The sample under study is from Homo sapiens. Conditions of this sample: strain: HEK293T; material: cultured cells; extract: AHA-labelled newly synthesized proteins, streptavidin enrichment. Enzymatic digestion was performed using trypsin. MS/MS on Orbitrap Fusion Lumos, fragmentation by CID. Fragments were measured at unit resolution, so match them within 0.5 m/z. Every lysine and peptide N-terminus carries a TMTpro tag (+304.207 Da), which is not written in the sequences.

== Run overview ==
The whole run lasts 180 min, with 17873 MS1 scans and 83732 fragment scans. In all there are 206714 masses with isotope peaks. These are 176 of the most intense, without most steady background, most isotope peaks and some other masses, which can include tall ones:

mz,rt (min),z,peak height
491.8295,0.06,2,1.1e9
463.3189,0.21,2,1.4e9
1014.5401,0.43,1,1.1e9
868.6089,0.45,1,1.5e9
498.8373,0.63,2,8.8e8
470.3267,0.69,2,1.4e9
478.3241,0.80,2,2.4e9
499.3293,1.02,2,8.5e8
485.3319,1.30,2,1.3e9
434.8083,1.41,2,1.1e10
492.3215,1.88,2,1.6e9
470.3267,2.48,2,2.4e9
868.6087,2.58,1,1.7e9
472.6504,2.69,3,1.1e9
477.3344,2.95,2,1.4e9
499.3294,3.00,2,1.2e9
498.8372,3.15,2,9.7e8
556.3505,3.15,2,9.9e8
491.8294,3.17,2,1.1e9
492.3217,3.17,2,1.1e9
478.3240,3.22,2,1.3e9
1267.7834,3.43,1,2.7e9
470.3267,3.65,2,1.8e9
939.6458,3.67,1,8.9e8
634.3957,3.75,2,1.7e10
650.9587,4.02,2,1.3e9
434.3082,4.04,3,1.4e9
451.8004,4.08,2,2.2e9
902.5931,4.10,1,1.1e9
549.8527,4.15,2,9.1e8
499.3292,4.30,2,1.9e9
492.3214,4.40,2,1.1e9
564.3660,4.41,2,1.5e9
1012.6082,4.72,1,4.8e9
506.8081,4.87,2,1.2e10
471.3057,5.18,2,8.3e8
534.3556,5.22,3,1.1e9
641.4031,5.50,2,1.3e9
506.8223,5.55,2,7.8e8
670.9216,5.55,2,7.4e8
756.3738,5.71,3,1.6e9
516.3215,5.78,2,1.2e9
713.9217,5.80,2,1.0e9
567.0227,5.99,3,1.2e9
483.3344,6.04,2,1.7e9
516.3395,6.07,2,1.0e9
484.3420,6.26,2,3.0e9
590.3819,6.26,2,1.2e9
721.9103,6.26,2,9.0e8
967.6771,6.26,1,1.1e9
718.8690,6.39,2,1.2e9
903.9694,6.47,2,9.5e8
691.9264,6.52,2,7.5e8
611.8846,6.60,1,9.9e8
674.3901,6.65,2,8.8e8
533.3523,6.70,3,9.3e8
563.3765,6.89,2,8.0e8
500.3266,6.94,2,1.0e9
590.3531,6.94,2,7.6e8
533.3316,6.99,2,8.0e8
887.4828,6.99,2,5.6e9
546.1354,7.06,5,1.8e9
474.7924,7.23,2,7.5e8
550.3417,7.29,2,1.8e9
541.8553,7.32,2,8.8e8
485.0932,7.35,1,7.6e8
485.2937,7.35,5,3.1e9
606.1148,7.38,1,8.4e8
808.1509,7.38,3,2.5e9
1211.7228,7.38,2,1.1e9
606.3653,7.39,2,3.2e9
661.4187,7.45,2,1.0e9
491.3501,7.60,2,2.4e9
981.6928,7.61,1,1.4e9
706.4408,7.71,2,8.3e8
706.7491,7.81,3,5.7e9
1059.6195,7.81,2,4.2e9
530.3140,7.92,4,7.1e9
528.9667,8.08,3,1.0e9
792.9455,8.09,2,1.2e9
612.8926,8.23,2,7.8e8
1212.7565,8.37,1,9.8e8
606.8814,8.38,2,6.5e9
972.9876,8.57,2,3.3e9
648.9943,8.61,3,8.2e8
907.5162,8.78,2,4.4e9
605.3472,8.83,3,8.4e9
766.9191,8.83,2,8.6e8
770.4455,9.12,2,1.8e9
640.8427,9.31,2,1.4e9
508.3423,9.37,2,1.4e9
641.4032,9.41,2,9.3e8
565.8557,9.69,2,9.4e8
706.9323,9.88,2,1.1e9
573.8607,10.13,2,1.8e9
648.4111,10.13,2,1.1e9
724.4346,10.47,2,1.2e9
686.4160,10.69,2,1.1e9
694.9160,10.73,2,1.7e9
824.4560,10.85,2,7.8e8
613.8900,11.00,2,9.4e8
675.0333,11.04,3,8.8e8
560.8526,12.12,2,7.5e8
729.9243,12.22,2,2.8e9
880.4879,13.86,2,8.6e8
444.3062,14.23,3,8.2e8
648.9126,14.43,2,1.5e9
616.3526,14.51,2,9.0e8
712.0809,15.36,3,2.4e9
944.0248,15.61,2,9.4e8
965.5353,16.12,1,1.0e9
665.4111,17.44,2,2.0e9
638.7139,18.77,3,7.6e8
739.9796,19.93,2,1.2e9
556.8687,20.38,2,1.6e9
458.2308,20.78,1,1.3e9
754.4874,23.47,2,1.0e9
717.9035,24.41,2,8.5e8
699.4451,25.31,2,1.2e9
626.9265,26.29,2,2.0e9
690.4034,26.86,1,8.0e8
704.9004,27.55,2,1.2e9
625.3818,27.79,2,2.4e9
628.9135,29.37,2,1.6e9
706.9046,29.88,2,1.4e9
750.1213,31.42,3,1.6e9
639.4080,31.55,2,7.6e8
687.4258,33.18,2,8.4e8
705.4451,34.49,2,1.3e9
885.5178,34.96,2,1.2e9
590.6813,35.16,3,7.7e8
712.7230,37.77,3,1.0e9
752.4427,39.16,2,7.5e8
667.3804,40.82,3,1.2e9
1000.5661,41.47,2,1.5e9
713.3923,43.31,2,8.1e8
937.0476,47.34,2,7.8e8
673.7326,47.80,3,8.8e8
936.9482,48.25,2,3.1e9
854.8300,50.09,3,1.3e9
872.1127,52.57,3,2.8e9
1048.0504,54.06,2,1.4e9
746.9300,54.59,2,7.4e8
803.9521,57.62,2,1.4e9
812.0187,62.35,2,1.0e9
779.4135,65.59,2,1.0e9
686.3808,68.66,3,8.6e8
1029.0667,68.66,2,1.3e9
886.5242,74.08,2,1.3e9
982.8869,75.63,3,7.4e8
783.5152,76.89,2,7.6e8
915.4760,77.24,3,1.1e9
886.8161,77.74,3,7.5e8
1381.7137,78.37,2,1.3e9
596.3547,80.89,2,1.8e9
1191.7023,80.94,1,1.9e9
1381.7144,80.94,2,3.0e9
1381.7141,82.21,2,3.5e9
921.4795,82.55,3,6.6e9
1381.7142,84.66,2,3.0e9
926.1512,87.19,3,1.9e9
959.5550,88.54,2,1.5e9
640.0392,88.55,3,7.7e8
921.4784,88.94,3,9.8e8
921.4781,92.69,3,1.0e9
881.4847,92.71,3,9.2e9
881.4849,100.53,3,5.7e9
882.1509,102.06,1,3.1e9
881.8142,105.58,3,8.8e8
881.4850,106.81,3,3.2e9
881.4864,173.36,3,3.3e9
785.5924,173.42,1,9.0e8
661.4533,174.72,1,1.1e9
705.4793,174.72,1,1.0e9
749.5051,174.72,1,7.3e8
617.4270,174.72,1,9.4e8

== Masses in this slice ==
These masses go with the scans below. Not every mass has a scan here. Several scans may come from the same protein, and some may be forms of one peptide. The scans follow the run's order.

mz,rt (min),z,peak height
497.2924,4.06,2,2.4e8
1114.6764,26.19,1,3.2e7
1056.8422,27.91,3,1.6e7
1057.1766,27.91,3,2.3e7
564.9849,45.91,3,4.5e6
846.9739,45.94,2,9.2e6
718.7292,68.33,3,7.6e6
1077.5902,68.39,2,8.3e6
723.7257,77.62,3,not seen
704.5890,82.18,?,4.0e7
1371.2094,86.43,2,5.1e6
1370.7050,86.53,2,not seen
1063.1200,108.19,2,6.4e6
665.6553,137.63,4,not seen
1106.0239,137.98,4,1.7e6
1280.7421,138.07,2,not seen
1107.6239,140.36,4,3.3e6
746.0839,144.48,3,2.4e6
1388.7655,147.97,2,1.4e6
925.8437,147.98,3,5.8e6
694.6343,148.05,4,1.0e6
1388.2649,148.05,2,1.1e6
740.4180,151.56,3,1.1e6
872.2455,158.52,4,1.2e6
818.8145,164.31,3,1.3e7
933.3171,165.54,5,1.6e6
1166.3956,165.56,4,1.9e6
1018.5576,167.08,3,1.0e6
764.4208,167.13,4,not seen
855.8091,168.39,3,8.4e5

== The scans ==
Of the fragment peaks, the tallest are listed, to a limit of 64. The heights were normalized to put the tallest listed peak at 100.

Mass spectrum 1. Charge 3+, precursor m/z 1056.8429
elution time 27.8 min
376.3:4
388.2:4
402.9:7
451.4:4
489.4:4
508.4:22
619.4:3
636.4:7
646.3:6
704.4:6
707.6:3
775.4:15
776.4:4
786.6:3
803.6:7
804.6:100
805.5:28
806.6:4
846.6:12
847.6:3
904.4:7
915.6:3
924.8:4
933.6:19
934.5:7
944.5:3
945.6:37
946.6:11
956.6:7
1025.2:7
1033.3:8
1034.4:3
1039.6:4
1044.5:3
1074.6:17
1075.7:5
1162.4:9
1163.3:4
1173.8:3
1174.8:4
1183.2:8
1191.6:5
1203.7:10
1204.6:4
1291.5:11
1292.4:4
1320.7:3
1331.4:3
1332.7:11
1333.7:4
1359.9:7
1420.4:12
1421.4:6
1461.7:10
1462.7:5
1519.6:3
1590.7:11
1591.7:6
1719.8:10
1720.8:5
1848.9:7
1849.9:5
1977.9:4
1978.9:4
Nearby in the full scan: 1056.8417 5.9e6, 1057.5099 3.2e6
Best match: ALSQAAVEEEEEEEEEEEPAQGK
Reliability: 0.99
Protein: RRP12-like protein (RRP12, Q5JTH9)
Peak annotations:
y5: 804.6
b7: 945.6
y5 isotope: 805.5
y2: 508.4
y6: 933.6
b8: 1074.6
b5: 775.4
b6: 846.6
b7 isotope: 946.6
b10: 1332.7
b12: 1590.7
b9: 1203.7
b11: 1461.7
b13: 1719.8
y17++: 1162.4
b18++: 1183.2
y3: 636.4
y5++: 402.9
y6 isotope: 934.5
b14: 1848.9
b12 isotope: 1591.7
b4: 704.4
b13 isotope: 1720.8
b8 isotope: 1075.7
y8: 1191.6
b14 isotope: 1849.9
b11 isotope: 1462.7
b2: 489.4
b15: 1977.9
b10 isotope: 1333.7
b5 isotope: 776.4
b1: 376.3
b15 isotope: 1978.9
b9 isotope: 1204.6
y1: 451.4
b6 isotope: 847.6
y9: 1320.7
y4: 707.6
y3-NH3: 619.4
b21++: 1331.4
y6-H2O: 915.6
y5-H2O: 786.6

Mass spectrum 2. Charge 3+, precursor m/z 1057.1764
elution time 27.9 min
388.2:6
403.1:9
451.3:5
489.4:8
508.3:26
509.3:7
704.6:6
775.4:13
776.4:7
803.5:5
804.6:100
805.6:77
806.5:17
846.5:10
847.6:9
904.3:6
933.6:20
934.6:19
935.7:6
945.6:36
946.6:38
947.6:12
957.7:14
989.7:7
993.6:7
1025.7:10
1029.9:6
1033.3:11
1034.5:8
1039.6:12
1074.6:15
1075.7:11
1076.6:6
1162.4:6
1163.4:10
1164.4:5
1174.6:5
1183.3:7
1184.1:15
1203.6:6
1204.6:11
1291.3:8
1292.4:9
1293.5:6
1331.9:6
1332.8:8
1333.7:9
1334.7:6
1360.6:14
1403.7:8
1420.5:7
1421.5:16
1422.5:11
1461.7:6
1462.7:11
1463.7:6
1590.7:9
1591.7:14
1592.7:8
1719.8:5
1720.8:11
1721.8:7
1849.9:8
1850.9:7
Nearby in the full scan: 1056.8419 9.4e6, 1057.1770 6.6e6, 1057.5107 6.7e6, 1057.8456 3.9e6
Best match: ALSQAAVEEEEEEEEEEEPAQGK via the M+1 peak
Reliability: 0.55
Runners-up: ALSQAAVEEEEEEEEEEEPAQ[+0.9840]GK, probability 0.20
Protein: RRP12-like protein (RRP12, Q5JTH9), if the peptide is right
Peak annotations for the first candidate:
y5: 804.6
b7: 945.6
y2: 508.3
y6: 933.6
b8: 1074.6
b5: 775.4
b8 isotope: 1075.7
b6: 846.5
b12: 1590.7
y5++: 403.1
b10: 1332.8
b2: 489.4
b5 isotope: 776.4
b18++: 1183.3
y2 isotope: 509.3
b15++: 989.7
b11: 1461.7
b9: 1203.6
b5++: 388.2
b4: 704.6
y17++: 1162.4
y1: 451.3
b13: 1719.8

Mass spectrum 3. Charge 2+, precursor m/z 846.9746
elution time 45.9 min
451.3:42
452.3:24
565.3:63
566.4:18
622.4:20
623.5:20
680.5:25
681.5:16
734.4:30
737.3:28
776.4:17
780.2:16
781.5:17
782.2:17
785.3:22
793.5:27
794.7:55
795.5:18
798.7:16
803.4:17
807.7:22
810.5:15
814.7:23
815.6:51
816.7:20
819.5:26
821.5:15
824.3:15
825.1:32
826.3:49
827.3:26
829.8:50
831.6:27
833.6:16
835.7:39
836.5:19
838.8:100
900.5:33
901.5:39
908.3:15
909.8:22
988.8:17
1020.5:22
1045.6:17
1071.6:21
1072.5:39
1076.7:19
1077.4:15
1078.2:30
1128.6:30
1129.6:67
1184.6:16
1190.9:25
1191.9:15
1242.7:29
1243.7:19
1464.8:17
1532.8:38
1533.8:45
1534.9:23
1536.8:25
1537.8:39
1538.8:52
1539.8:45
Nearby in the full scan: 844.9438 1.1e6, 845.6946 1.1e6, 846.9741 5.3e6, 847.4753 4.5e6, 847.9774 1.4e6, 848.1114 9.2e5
Best match: FGIYDIDNK
Reliability: 0.99
Protein: Copine-1 (CPNE1, Q99829)
Peak annotations:
y2: 565.3
y1: 451.3
b5: 900.5
b7: 1128.6
b8: 1242.7
y4: 793.5
y3: 680.5
b1: 452.3
b4: 785.3
y6: 1071.6
b3: 622.4
b8 isotope: 1243.7
y2 isotope: 566.4
y4-NH3: 776.4
y7: 1184.6

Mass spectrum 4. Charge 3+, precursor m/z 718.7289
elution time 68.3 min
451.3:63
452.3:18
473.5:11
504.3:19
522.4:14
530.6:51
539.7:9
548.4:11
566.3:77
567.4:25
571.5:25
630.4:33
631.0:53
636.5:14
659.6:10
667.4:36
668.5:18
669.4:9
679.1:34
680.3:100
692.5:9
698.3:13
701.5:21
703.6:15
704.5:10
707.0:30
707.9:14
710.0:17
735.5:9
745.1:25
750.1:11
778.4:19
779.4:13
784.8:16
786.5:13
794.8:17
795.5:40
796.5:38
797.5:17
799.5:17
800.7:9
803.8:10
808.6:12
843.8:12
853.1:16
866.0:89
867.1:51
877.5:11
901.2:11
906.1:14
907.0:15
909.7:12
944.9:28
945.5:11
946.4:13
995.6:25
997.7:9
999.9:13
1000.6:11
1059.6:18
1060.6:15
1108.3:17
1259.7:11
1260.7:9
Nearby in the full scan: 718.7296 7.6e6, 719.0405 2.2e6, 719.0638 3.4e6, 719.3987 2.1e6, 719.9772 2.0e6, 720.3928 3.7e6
Best match: INEGDLIAEVETDK
Reliability: 0.99
Protein: Dihydrolipoyllysine-residue acetyltransferase component of pyruvate dehydrogenase complex, mitochondrial (DLAT, P10515)
Peak annotations:
b10++: 680.3
y2: 566.3
y1: 451.3
b7++: 530.6
y4: 796.5
y3: 667.4
b9++: 630.4
y2 isotope: 567.4
y4-H2O: 778.4
a2: 504.3
y3 isotope: 668.5
b7: 1059.6
y1 isotope: 452.3
y4 isotope: 797.5
b7 isotope: 1060.6
b6: 946.4
y7++ or y2-H2O: 548.4
y5-H2O: 877.5
b9: 1259.7
b11-H2O++: 735.5
b9 isotope: 1260.7

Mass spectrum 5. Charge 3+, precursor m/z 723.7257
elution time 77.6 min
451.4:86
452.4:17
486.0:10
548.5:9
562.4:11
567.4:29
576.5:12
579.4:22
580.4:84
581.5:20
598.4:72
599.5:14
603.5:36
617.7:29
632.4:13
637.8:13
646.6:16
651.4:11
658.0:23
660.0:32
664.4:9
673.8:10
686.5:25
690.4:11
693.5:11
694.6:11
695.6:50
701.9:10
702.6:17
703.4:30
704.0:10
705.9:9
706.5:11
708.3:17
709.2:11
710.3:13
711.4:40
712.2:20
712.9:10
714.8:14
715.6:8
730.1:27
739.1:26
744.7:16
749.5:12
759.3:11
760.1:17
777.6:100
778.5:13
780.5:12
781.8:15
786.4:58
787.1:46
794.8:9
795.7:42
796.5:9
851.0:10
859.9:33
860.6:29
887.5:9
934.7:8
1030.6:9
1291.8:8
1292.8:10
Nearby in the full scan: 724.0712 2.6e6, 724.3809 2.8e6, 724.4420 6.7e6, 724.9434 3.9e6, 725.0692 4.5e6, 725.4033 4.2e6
Best match: DDPALATYYGSLFK
Reliability: 0.90
Protein: Ribosomal oxygenase 2 (RIOX2, Q8IUF8)
Peak annotations:
b12-H2O++: 777.6
y1: 451.4
y2-H2O: 580.4
y2: 598.4
b12++: 786.4
y3: 711.4
b13++: 859.9
b4: 703.4
b11++: 730.1
b10++: 686.5
b9++: 658.0
y2-H2O isotope: 581.5
y1 isotope: 452.4
y2 isotope: 599.5
b3: 632.4
y4-H2O: 780.5
b8++: 576.5
y3-H2O: 693.5
b7-H2O++: 486.0
b6: 887.5

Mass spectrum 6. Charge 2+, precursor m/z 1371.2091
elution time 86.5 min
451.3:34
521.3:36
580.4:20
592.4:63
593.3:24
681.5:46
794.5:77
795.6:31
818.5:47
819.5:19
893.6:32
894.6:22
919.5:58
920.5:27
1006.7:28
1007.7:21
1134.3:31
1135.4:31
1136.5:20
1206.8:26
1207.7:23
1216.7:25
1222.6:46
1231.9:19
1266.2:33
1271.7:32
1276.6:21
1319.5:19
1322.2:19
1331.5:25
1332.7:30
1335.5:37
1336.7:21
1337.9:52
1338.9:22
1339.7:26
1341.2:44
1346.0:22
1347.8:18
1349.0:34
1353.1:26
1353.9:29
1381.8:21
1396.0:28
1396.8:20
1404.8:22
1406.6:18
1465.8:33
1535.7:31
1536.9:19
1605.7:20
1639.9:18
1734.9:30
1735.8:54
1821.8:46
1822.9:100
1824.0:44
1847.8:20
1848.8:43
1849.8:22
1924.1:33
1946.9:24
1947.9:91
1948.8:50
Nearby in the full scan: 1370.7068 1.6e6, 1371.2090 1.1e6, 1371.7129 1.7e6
Best match: SEAPETPMEEEAELVLTEK via the M+1 peak
Reliability: 0.99
Protein: RRP12-like protein (RRP12, Q5JTH9)
Peak annotations:
y4: 794.5
b3: 592.4
b6: 919.5
b5: 818.5
y13: 1821.8
y3: 681.5
b2: 521.3
y1: 451.3
y5: 893.6
y4 isotope: 795.6
b13: 1734.9
y6: 1006.7
b6 isotope: 920.5
y8: 1206.8
b3 isotope: 593.3
b15: 1946.9
y8 isotope: 1207.7
y5 isotope: 894.6
b9: 1276.6
y6 isotope: 1007.7
y2: 580.4
b12: 1605.7
b14: 1847.8
b5 isotope: 819.5

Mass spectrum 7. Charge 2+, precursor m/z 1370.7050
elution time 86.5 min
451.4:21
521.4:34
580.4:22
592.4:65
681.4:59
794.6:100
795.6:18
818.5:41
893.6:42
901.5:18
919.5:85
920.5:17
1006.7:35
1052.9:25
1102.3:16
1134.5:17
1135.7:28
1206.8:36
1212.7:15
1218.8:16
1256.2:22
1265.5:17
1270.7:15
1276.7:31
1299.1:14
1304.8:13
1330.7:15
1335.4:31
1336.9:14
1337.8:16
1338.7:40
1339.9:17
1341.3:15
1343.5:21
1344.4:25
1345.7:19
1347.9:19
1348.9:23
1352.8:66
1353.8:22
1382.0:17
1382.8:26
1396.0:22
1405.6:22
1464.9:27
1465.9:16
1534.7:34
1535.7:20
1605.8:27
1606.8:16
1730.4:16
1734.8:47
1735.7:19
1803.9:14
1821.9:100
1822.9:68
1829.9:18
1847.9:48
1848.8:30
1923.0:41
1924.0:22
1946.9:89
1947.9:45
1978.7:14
Best match: SEAPETPMEEEAELVLTEK
Reliability: 0.99
Protein: RRP12-like protein (RRP12, Q5JTH9)
Peak annotations:
y13: 1821.9
y4: 794.6
b15: 1946.9
b6: 919.5
y13 isotope: 1822.9
b3: 592.4
y3: 681.4
b14: 1847.9
b13: 1734.8
b15 isotope: 1947.9
y5: 893.6
b5: 818.5
y14: 1923.0
y8: 1206.8
y6: 1006.7
b2: 521.4
b11: 1534.7
b9: 1276.7
b14 isotope: 1848.8
y7: 1135.7
y10: 1464.9
b12: 1605.8
y14 isotope: 1924.0
b10: 1405.6
y2: 580.4
y1: 451.4
b11 isotope: 1535.7
b13 isotope: 1735.7
b6-H2O: 901.5
b14-H2O: 1829.9
y4 isotope: 795.6
b6 isotope: 920.5
y10 isotope: 1465.9
b12 isotope: 1606.8
y13-H2O: 1803.9

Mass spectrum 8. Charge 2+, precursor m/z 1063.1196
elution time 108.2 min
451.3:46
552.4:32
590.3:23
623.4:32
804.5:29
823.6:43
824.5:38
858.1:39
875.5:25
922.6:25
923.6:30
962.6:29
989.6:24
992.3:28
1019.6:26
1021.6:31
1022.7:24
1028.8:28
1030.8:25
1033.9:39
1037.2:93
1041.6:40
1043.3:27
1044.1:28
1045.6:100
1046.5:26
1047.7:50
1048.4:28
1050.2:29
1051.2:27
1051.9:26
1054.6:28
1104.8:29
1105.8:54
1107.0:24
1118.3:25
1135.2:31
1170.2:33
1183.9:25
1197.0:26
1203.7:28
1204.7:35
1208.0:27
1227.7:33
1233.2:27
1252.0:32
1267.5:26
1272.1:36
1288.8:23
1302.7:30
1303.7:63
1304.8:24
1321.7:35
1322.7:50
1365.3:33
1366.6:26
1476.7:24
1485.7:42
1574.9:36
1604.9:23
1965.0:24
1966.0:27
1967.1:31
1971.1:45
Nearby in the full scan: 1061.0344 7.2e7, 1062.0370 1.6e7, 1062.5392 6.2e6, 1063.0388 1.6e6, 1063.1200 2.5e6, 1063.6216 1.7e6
Best match: GVETIANDVVSLATK
Reliability: 0.99
Protein: Dihydrolipoyllysine-residue acetyltransferase component of pyruvate dehydrogenase complex, mitochondrial (DLAT, P10515)
Peak annotations:
y1: 451.3
y5: 823.6
y10: 1321.7
y2: 552.4
y3: 623.4
y7: 1021.6
b10: 1302.7
b5: 804.5
b9: 1203.7
b6: 875.5
y6: 922.6
y7 isotope: 1022.7
b7: 989.6
b3: 590.3

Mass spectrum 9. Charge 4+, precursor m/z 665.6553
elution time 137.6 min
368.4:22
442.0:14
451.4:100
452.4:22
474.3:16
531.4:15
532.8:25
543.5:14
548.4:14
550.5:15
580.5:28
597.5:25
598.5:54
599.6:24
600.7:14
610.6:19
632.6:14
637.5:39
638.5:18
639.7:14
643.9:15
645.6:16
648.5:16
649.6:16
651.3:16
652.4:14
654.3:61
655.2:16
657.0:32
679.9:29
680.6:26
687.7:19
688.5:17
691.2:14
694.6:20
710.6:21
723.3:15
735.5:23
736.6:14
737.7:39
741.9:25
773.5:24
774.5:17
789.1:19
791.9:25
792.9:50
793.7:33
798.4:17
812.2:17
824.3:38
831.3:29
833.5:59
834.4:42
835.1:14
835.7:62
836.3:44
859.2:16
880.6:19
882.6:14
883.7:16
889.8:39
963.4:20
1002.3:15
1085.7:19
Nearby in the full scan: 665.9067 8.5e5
Best match: LKVDELISSAIFHFK
Reliability: 0.98
Protein: Interferon-induced protein with tetratricopeptide repeats 5 (IFIT5, Q13325)
Peak annotations:
y1: 451.4
b6++: 654.3
y2: 598.5
b11++: 889.8
b10-H2O++: 824.3
y2-H2O: 580.5
b5++: 597.5
b4++ or y11+++: 532.8
y2 isotope: 599.6
y3: 735.5
y1 isotope: 452.4
b7++: 710.6
b12++: 963.4
y4: 882.6
y4++: 442.0
y3 isotope: 736.6

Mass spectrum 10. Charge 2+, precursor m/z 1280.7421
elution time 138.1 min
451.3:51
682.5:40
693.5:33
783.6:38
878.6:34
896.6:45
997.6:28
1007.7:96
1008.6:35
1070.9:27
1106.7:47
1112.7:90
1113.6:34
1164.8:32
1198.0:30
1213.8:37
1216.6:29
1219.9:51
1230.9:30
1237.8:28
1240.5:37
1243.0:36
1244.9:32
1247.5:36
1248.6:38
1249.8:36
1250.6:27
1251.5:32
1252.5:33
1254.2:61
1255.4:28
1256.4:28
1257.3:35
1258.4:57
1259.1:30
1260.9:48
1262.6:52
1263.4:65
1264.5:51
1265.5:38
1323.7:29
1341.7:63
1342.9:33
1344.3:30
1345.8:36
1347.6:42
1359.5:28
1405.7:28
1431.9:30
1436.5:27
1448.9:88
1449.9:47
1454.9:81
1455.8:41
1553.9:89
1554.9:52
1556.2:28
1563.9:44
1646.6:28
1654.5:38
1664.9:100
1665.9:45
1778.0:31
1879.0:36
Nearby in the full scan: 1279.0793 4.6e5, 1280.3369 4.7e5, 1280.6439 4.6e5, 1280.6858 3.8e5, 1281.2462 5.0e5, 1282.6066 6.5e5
Best match: TYLTITDTQLVNSLLEK
Reliability: 0.99
Protein: RRP12-like protein (RRP12, Q5JTH9)
Peak annotations:
y12: 1664.9
y6: 1007.7
b7: 1112.7
b11: 1553.9
y10: 1448.9
b10: 1454.9
b9: 1341.7
b11 isotope: 1554.9
y1: 451.3
y8: 1219.9
y7: 1106.7
y10 isotope: 1449.9
b5: 896.6
y12 isotope: 1665.9
y11: 1563.9
b10 isotope: 1455.8
b3: 682.5
b4: 783.6
b8: 1213.8
y14: 1879.0
y6 isotope: 1008.6
b7 isotope: 1113.6
b5-H2O: 878.6
b9 isotope: 1342.9
y3: 693.5
y13: 1778.0
y10-NH3: 1431.9
b9-H2O: 1323.7
b6: 997.6

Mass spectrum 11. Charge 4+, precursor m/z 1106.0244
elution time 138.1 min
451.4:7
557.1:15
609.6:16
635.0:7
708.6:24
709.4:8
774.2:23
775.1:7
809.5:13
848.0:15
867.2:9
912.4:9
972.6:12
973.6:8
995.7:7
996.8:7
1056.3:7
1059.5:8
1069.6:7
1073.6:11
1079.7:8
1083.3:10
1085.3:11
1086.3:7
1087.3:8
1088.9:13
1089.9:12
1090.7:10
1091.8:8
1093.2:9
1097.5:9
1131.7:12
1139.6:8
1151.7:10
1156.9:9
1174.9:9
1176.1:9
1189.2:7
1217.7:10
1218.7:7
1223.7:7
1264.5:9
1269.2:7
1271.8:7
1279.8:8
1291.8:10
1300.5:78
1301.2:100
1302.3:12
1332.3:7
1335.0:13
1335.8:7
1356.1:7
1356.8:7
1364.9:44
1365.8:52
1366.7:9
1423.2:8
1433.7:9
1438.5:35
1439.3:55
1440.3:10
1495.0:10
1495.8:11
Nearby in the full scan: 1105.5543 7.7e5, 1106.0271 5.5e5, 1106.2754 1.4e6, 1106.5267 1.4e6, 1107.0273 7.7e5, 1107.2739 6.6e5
Best match: LEDFYSASSELFEPYYGEGGIDGDGDITRPENISAFR
Reliability: 0.90
Protein: Cap-specific mRNA (nucleoside-2'-O-)-methyltransferase 1 (CMTR1, Q8N1G2)
Peak annotations:
y24++: 1300.5
y25++: 1364.9
y26++: 1438.5
b8++: 609.6
y21++: 1088.9
b4: 809.5
b5: 972.6
b8: 1217.7
y27++: 1495.0
b10: 1433.7
y24+++: 867.2
b6: 1059.5
y21-H2O++: 1079.7
b5 isotope: 973.6
y19++: 995.7
b8 isotope: 1218.7

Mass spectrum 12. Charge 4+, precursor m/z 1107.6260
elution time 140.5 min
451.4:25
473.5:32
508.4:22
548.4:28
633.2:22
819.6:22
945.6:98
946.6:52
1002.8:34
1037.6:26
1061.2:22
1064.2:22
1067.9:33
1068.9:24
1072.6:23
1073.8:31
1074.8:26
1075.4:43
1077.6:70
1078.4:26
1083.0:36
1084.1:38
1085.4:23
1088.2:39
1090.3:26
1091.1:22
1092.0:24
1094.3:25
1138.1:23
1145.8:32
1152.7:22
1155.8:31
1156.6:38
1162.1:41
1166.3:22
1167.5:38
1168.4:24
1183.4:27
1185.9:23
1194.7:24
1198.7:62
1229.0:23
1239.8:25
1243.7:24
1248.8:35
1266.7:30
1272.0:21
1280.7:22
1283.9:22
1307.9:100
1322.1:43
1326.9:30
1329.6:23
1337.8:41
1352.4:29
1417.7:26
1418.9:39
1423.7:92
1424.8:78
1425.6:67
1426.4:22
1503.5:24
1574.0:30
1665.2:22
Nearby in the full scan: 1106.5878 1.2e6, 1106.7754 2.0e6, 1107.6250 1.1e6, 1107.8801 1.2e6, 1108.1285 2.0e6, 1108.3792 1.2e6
Best match: LGGVNNILLPQGRPPVFQQPVIFLGADVTHPPAGDGK
Reliability: 0.90
Protein: Protein argonaute-2 (AGO2, Q9UKV8)
Peak annotations:
y7: 945.6
b11: 1423.7
b11 isotope: 1424.8
y28+++: 1077.6
b9: 1198.7
y7 isotope: 946.6
b22++: 1322.1
b30+++: 1162.1
y36+++: 1337.8
b19++: 1167.5
y7++: 473.5
y33+++: 1266.7
y9: 1183.4
y1: 451.4
b18-H2O++: 1094.3
y2: 508.4
y30+++: 1152.7

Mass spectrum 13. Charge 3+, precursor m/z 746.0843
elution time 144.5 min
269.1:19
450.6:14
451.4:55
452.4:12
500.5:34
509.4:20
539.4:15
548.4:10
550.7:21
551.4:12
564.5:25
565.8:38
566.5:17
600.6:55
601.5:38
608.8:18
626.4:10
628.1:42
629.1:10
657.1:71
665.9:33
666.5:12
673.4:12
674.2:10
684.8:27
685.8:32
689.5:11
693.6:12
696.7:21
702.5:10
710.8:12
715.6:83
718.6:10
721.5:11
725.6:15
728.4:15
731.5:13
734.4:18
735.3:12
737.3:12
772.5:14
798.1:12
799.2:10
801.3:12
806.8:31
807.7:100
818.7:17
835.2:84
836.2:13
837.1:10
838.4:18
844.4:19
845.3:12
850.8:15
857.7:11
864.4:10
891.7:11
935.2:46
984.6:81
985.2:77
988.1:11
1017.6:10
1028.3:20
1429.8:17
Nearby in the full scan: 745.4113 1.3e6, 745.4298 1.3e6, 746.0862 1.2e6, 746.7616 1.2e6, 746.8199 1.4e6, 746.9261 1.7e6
Best match: EALAQTVLAEVPTQLVSY
Reliability: 0.90
Protein: Copine-1 (CPNE1, Q99829)
Peak annotations:
y7: 807.7
b11++: 715.6
b16++: 984.6
b10-H2O++: 657.1
b15++: 935.2
b10++: 665.9
b17++: 1028.3
y2: 269.1
b11: 1429.8
b4: 689.5
b7: 1017.6

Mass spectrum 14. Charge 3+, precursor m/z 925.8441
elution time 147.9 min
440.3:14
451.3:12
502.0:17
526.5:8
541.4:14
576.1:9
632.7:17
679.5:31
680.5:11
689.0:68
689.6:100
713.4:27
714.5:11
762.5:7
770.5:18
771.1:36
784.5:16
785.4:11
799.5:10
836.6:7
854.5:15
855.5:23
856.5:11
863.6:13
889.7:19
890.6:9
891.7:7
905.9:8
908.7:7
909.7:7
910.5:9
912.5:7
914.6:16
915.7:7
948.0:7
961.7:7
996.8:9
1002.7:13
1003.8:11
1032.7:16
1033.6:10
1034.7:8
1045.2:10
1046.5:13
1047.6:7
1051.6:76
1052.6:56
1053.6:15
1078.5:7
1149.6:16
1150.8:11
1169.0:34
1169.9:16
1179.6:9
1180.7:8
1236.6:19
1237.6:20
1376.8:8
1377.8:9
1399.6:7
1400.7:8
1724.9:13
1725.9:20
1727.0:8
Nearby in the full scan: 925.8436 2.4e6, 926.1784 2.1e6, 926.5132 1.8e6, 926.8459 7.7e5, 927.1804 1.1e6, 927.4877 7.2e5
Best match: NFLPILFNLYGQPVAAGDTPAPR
Reliability: 0.99
Protein: RRP12-like protein (RRP12, Q5JTH9)
Peak annotations:
y11: 1051.6
b9++: 689.0
y11 isotope: 1052.6
b19++: 1169.0
b3: 679.5
y7: 713.4
y9: 855.5
y13: 1236.6
b5: 889.7
b10++: 770.5
b6++: 502.0
y8: 784.5
b7: 1149.6
y4: 440.3
y5: 541.4
b12: 1724.9
b6: 1002.7
y7 isotope: 714.5
b7 isotope: 1150.8
y9 isotope: 856.5
b3 isotope: 680.5
b5 isotope: 890.6
y12: 1179.6
b15++: 996.8
b9: 1376.8
y11++: 526.5
y12 isotope: 1180.7
y14: 1399.6

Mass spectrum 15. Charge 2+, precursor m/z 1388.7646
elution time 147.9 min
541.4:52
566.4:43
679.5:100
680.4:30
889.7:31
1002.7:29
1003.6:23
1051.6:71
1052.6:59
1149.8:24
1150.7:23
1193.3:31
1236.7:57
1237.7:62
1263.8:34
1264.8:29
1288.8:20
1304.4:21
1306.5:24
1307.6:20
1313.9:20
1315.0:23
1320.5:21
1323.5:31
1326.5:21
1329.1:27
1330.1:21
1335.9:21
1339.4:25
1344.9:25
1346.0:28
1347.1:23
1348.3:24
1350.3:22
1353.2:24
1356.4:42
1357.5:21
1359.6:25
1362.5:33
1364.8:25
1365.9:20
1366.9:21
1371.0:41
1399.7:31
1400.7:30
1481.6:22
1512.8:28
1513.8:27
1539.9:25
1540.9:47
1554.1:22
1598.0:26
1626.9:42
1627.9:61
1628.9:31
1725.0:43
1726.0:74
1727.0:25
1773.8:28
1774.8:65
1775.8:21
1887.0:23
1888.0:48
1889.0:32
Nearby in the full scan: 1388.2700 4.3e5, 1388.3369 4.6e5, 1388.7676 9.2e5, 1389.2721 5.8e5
Best match: NFLPILFNLYGQPVAAGDTPAPR via the M+1 peak
Reliability: 0.65
Runners-up: NFLPILFN[+0.9840]LYGQPVAAGDTPAPR, probability 0.25
The extra dalton could be deamidation or an isotope peak.
Protein: RRP12-like protein (RRP12, Q5JTH9)
Peak annotations for the first candidate:
b3: 679.5
y11: 1051.6
y11 isotope: 1052.6
y13: 1236.7
y5: 541.4
b12: 1725.0
b2: 566.4
y16: 1626.9
b8: 1263.8
y14: 1399.7
b5: 889.7
b3 isotope: 680.4
y14 isotope: 1400.7
b6: 1002.7
b8 isotope: 1264.8
y17: 1773.8
y15: 1512.8
y15 isotope: 1513.8
b10: 1539.9
b7: 1149.8
b6 isotope: 1003.6
y18: 1887.0

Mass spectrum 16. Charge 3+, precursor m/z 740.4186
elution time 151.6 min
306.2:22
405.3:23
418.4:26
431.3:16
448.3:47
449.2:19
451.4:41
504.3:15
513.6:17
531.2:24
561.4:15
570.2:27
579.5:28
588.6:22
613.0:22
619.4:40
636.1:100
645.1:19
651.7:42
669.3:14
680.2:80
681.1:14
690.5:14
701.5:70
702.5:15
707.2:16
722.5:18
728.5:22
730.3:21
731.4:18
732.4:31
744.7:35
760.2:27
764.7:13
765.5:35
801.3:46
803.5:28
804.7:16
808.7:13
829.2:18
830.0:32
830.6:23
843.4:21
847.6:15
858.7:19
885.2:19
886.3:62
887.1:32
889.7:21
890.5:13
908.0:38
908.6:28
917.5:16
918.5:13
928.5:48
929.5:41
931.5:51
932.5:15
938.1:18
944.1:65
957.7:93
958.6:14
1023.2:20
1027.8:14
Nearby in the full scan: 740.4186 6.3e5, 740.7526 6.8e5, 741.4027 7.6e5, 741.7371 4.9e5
Best match: LPSVPFETIQALDVVMR
Reliability: 0.99
Protein: Protein argonaute-2 (AGO2, Q9UKV8)
Peak annotations:
b9-H2O++: 636.1
b15++: 957.7
b4: 701.5
y8: 931.5
b12++: 801.3
y5: 619.4
b14++: 908.0
b11++: 744.7
y6: 732.4
y7: 803.5
b8-H2O++: 579.5
y13++: 760.2
b1: 418.4
y3: 405.3
y2: 306.2
b8++: 588.6
b16++: 1023.2
b13++: 858.7
b9++: 645.1
y4: 504.3
y8 isotope: 932.5
b4 isotope: 702.5

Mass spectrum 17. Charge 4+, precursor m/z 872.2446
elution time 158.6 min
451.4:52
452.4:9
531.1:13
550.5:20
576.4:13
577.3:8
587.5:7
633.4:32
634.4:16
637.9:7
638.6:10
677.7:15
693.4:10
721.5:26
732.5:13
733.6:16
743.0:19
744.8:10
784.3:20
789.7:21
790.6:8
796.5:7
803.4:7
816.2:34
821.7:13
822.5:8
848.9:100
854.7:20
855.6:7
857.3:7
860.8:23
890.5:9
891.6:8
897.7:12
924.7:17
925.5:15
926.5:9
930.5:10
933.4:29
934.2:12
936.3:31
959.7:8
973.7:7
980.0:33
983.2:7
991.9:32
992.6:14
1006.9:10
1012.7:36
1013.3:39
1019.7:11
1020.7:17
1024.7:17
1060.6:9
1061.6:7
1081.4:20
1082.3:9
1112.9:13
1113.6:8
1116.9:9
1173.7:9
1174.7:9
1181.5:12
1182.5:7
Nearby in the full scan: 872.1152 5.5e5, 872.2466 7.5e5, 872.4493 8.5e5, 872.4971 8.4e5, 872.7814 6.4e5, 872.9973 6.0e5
Best match: KAETIQADTPALSLIAETVEDMVK
Reliability: 0.99
Protein: Mediator of RNA polymerase II transcription subunit 1 (MED1, Q15648)
Peak annotations:
y1: 451.4
b15++: 1081.4
b9++: 784.3
y2: 550.5
b4-H2O: 1020.7
b12++: 924.7
y6: 1024.7
b8++: 733.6
b5++: 576.4
b17++: 1181.5
y1 isotope: 452.4
b16++: 1116.9
y4: 796.5

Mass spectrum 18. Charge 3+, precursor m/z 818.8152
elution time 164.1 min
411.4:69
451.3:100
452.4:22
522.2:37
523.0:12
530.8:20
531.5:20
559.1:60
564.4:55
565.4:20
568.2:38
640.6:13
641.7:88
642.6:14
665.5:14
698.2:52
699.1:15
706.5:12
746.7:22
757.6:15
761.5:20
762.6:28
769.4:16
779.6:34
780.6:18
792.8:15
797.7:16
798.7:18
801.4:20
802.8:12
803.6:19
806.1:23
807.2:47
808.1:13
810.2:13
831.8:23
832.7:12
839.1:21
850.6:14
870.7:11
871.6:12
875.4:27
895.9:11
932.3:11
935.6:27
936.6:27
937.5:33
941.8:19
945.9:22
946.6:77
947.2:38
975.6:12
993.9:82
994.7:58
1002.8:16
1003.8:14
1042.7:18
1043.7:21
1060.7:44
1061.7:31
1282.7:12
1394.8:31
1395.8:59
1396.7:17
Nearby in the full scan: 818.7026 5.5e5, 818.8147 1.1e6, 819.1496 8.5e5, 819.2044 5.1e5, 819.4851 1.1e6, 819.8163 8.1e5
Best match: LGFFTTYFLPLANTLK
Reliability: 0.99
Protein: RRP12-like protein (RRP12, Q5JTH9)
Peak annotations:
y1: 451.3
b8++: 641.7
y2: 564.4
b9++: 698.2
y7: 1060.7
y4: 779.6
y7 isotope: 1061.7
b9: 1394.8
b10++: 746.7
y1 isotope: 452.4
b14++: 945.9
y2 isotope: 565.4
y7++: 530.8
y4-H2O: 761.5
y4 isotope: 780.6
y7-H2O: 1042.7
b4: 769.4
b15++: 1002.8
y3: 665.5
y5: 850.6

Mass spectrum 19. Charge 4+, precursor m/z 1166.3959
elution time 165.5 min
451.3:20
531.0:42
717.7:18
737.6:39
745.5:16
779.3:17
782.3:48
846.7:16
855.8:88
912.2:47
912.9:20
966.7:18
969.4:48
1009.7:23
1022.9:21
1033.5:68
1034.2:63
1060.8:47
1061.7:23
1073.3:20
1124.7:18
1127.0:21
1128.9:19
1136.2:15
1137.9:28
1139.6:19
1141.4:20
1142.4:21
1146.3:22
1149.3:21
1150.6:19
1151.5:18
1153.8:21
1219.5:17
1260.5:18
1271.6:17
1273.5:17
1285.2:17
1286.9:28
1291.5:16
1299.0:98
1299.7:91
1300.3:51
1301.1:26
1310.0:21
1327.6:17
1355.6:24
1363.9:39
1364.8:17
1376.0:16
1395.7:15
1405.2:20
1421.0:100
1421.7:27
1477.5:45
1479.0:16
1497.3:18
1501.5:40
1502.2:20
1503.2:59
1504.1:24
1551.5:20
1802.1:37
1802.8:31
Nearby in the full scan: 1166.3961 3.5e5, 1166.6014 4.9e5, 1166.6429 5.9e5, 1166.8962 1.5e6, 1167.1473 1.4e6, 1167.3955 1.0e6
Best match: KPLIPFEEFINEPLNEVLEMDKDYTFFK
Reliability: 0.99
Protein: Ubiquitin-protein ligase E3A (UBE3A, Q05086)
Peak annotations:
y18++: 1421.0
y16++: 1299.0
b9++: 855.8
b12++: 1033.5
b8++: 782.3
b11++: 969.4
b4: 1060.8
b10++: 912.2
y19++: 1477.5
b4++: 531.0
b1: 737.6
y17++: 1363.9
y24++: 1802.1
y9: 1802.8
b6-H2O: 1286.9
b4 isotope: 1061.7
y5: 1009.7
b17++: 1310.0
y1: 451.3
b7++: 717.7
b16++: 1260.5
y6: 1124.7
y10++: 966.7
y7++: 779.3
y3: 745.5
y4: 846.7

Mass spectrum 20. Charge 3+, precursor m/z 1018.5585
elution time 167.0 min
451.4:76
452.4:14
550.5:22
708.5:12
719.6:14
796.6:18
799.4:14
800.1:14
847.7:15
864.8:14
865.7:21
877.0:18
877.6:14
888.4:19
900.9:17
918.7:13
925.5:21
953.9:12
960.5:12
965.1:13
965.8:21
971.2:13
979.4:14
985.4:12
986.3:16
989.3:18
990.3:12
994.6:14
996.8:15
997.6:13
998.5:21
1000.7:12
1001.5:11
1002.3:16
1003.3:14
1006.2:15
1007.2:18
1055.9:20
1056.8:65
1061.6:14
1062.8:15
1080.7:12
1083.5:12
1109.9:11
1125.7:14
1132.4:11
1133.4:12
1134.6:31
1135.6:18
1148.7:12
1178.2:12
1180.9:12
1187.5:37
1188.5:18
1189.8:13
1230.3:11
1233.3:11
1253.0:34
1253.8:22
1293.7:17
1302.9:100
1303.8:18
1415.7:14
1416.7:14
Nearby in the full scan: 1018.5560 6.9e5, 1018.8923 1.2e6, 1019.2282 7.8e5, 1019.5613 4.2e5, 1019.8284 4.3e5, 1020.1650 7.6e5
Relative to scan 17, this peptide measures about 432.30 Da lighter. Shared peaks include scan 17's y1, y2 and y4. Moved by the same mass, divided by the ion's charge: scan 17's b12++ to 708.5 (b11++ here), b17++ to 965.1 (b16++ here).
Best match: AETIQADTPALSLIAETVEDMVK
Reliability: 0.99
Protein: Mediator of RNA polymerase II transcription subunit 1 (MED1, Q15648)
Peak annotations:
y1: 451.4
b20++: 1187.5
b21++: 1253.0
b8: 1134.6
y2: 550.5
y5: 925.5
y4: 796.6
b8 isotope: 1135.6
b5: 847.7
y7: 1125.7
y1 isotope: 452.4
b4: 719.6
b16++: 965.1
b6: 918.7
b20-H2O++: 1178.2
b11++: 708.5

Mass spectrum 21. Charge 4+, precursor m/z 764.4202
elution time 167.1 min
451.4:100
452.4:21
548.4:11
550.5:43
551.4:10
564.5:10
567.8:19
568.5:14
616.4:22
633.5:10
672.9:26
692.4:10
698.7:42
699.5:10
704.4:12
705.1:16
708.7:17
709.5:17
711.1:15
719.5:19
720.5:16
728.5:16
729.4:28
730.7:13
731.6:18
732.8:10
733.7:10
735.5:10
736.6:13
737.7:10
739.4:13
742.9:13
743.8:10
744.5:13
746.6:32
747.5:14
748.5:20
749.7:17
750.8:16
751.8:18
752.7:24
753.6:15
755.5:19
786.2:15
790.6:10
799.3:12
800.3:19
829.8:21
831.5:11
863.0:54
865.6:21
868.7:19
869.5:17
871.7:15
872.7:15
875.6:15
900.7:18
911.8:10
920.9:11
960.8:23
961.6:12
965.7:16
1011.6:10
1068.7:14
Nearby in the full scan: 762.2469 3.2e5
Best match: AETIQADTPALSLIAETVEDMVK via the M+1 peak
Reliability: 0.75
Protein: Mediator of RNA polymerase II transcription subunit 1 (MED1, Q15648), if the peptide is right
Peak annotations:
y1: 451.4
y2: 550.5
y15++: 960.8
y1 isotope: 452.4
b4: 719.5
b15++ or b6-H2O: 900.7
b11++: 708.7
y17++: 1068.7
y2 isotope: 551.4

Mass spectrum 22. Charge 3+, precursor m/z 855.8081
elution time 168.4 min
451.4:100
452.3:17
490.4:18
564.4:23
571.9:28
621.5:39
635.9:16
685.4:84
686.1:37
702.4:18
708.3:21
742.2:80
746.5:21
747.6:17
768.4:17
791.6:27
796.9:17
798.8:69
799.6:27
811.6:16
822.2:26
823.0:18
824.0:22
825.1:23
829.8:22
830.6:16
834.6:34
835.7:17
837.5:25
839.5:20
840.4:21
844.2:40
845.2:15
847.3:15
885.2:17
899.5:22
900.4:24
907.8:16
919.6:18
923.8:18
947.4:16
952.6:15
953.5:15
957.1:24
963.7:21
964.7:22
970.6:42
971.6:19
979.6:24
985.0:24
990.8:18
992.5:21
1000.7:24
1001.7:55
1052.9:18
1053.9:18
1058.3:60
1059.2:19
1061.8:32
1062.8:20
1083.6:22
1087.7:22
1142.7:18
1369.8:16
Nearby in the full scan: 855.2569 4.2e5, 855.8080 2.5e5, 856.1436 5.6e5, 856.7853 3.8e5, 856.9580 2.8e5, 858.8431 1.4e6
Best match: DVAEFLYQVLIDSM[+15.9949]GLK
Reliability: 0.99
Protein: Signal recognition particle receptor subunit beta (SRPRB, Q9Y5M8)
Peak annotations:
y1: 451.4
b9++: 685.4
b10++: 742.2
b11++: 798.8
b16++: 1058.3
b15++: 1001.7
y6: 970.6
y3: 621.5
y5-H2O: 837.5
b6: 979.6
y2: 564.4
b13++: 899.5
y7: 1083.6
b15-H2O++: 992.5
y6 isotope: 971.6
b7: 1142.7
y4: 768.4
y1 isotope: 452.3
b8++: 635.9
b9: 1369.8
y6-H2O: 952.6

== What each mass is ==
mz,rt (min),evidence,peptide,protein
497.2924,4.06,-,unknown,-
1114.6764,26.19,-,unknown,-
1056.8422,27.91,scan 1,ALSQAAVEEEEEEEEEEEPAQGK,RRP12
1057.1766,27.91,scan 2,ALSQAAVEEEEEEEEEEEPAQGK via the M+1 peak (uncertain),"RRP12, if the peptide is right"
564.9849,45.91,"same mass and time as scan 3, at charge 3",FGIYDIDNK,CPNE1
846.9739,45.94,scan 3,FGIYDIDNK,CPNE1
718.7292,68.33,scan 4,INEGDLIAEVETDK,DLAT
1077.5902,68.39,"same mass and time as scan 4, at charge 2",INEGDLIAEVETDK,DLAT
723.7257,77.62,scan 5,DDPALATYYGSLFK,RIOX2
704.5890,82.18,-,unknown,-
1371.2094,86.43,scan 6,SEAPETPMEEEAELVLTEK via the M+1 peak,RRP12
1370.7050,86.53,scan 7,SEAPETPMEEEAELVLTEK,RRP12
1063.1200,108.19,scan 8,GVETIANDVVSLATK,DLAT
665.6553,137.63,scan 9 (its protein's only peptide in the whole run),LKVDELISSAIFHFK,IFIT5 (rests on one peptide)
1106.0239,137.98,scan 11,LEDFYSASSELFEPYYGEGGIDGDGDITRPENISAFR,CMTR1
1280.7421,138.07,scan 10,TYLTITDTQLVNSLLEK,RRP12
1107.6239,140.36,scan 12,LGGVNNILLPQGRPPVFQQPVIFLGADVTHPPAGDGK,AGO2
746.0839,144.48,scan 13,EALAQTVLAEVPTQLVSY,CPNE1
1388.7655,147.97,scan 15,NFLPILFNLYGQPVAAGDTPAPR via the M+1 peak (uncertain),RRP12
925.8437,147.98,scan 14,NFLPILFNLYGQPVAAGDTPAPR,RRP12
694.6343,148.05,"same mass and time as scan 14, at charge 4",NFLPILFNLYGQPVAAGDTPAPR,RRP12
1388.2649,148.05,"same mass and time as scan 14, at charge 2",NFLPILFNLYGQPVAAGDTPAPR,RRP12
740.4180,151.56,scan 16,LPSVPFETIQALDVVMR,AGO2
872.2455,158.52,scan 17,KAETIQADTPALSLIAETVEDMVK,MED1
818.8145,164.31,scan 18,LGFFTTYFLPLANTLK,RRP12
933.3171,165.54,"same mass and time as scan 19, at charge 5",KPLIPFEEFINEPLNEVLEMDKDYTFFK,UBE3A
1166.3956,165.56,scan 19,KPLIPFEEFINEPLNEVLEMDKDYTFFK,UBE3A
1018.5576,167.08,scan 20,AETIQADTPALSLIAETVEDMVK,MED1
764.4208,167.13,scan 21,AETIQADTPALSLIAETVEDMVK via the M+1 peak (uncertain),"MED1, if the peptide is right"
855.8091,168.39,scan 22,DVAEFLYQVLIDSM[+15.9949]GLK,SRPRB

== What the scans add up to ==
- Scans 1, 6, 7, 10, 14, 15 and 18: 5 peptides of RRP12-like protein (RRP12, Q5JTH9). These scans cover residues 72-90, 582-597, 688-710, 719-735 and 1047-1069 of its 1297 residues. Scan 2 may belong here too.
- Scans 3 and 13: 2 peptides of Copine-1 (CPNE1, Q99829). These scans cover residues 76-84 and 495-512 of its 537 residues.
- Scans 4 and 8: 2 peptides of Dihydrolipoyllysine-residue acetyltransferase component of pyruvate dehydrogenase complex, mitochondrial (DLAT, P10515). These scans cover residues 119-132 and 533-547 of its 647 residues.
- Scans 12 and 16: 2 peptides of Protein argonaute-2 (AGO2, Q9UKV8). These scans cover residues 151-167 and 571-607 of its 859 residues.
- Scans 17 and 20: 2 peptides of Mediator of RNA polymerase II transcription subunit 1 (MED1, Q15648). These scans cover residues 514-537 of its 1581 residues. Scan 21 may belong here too.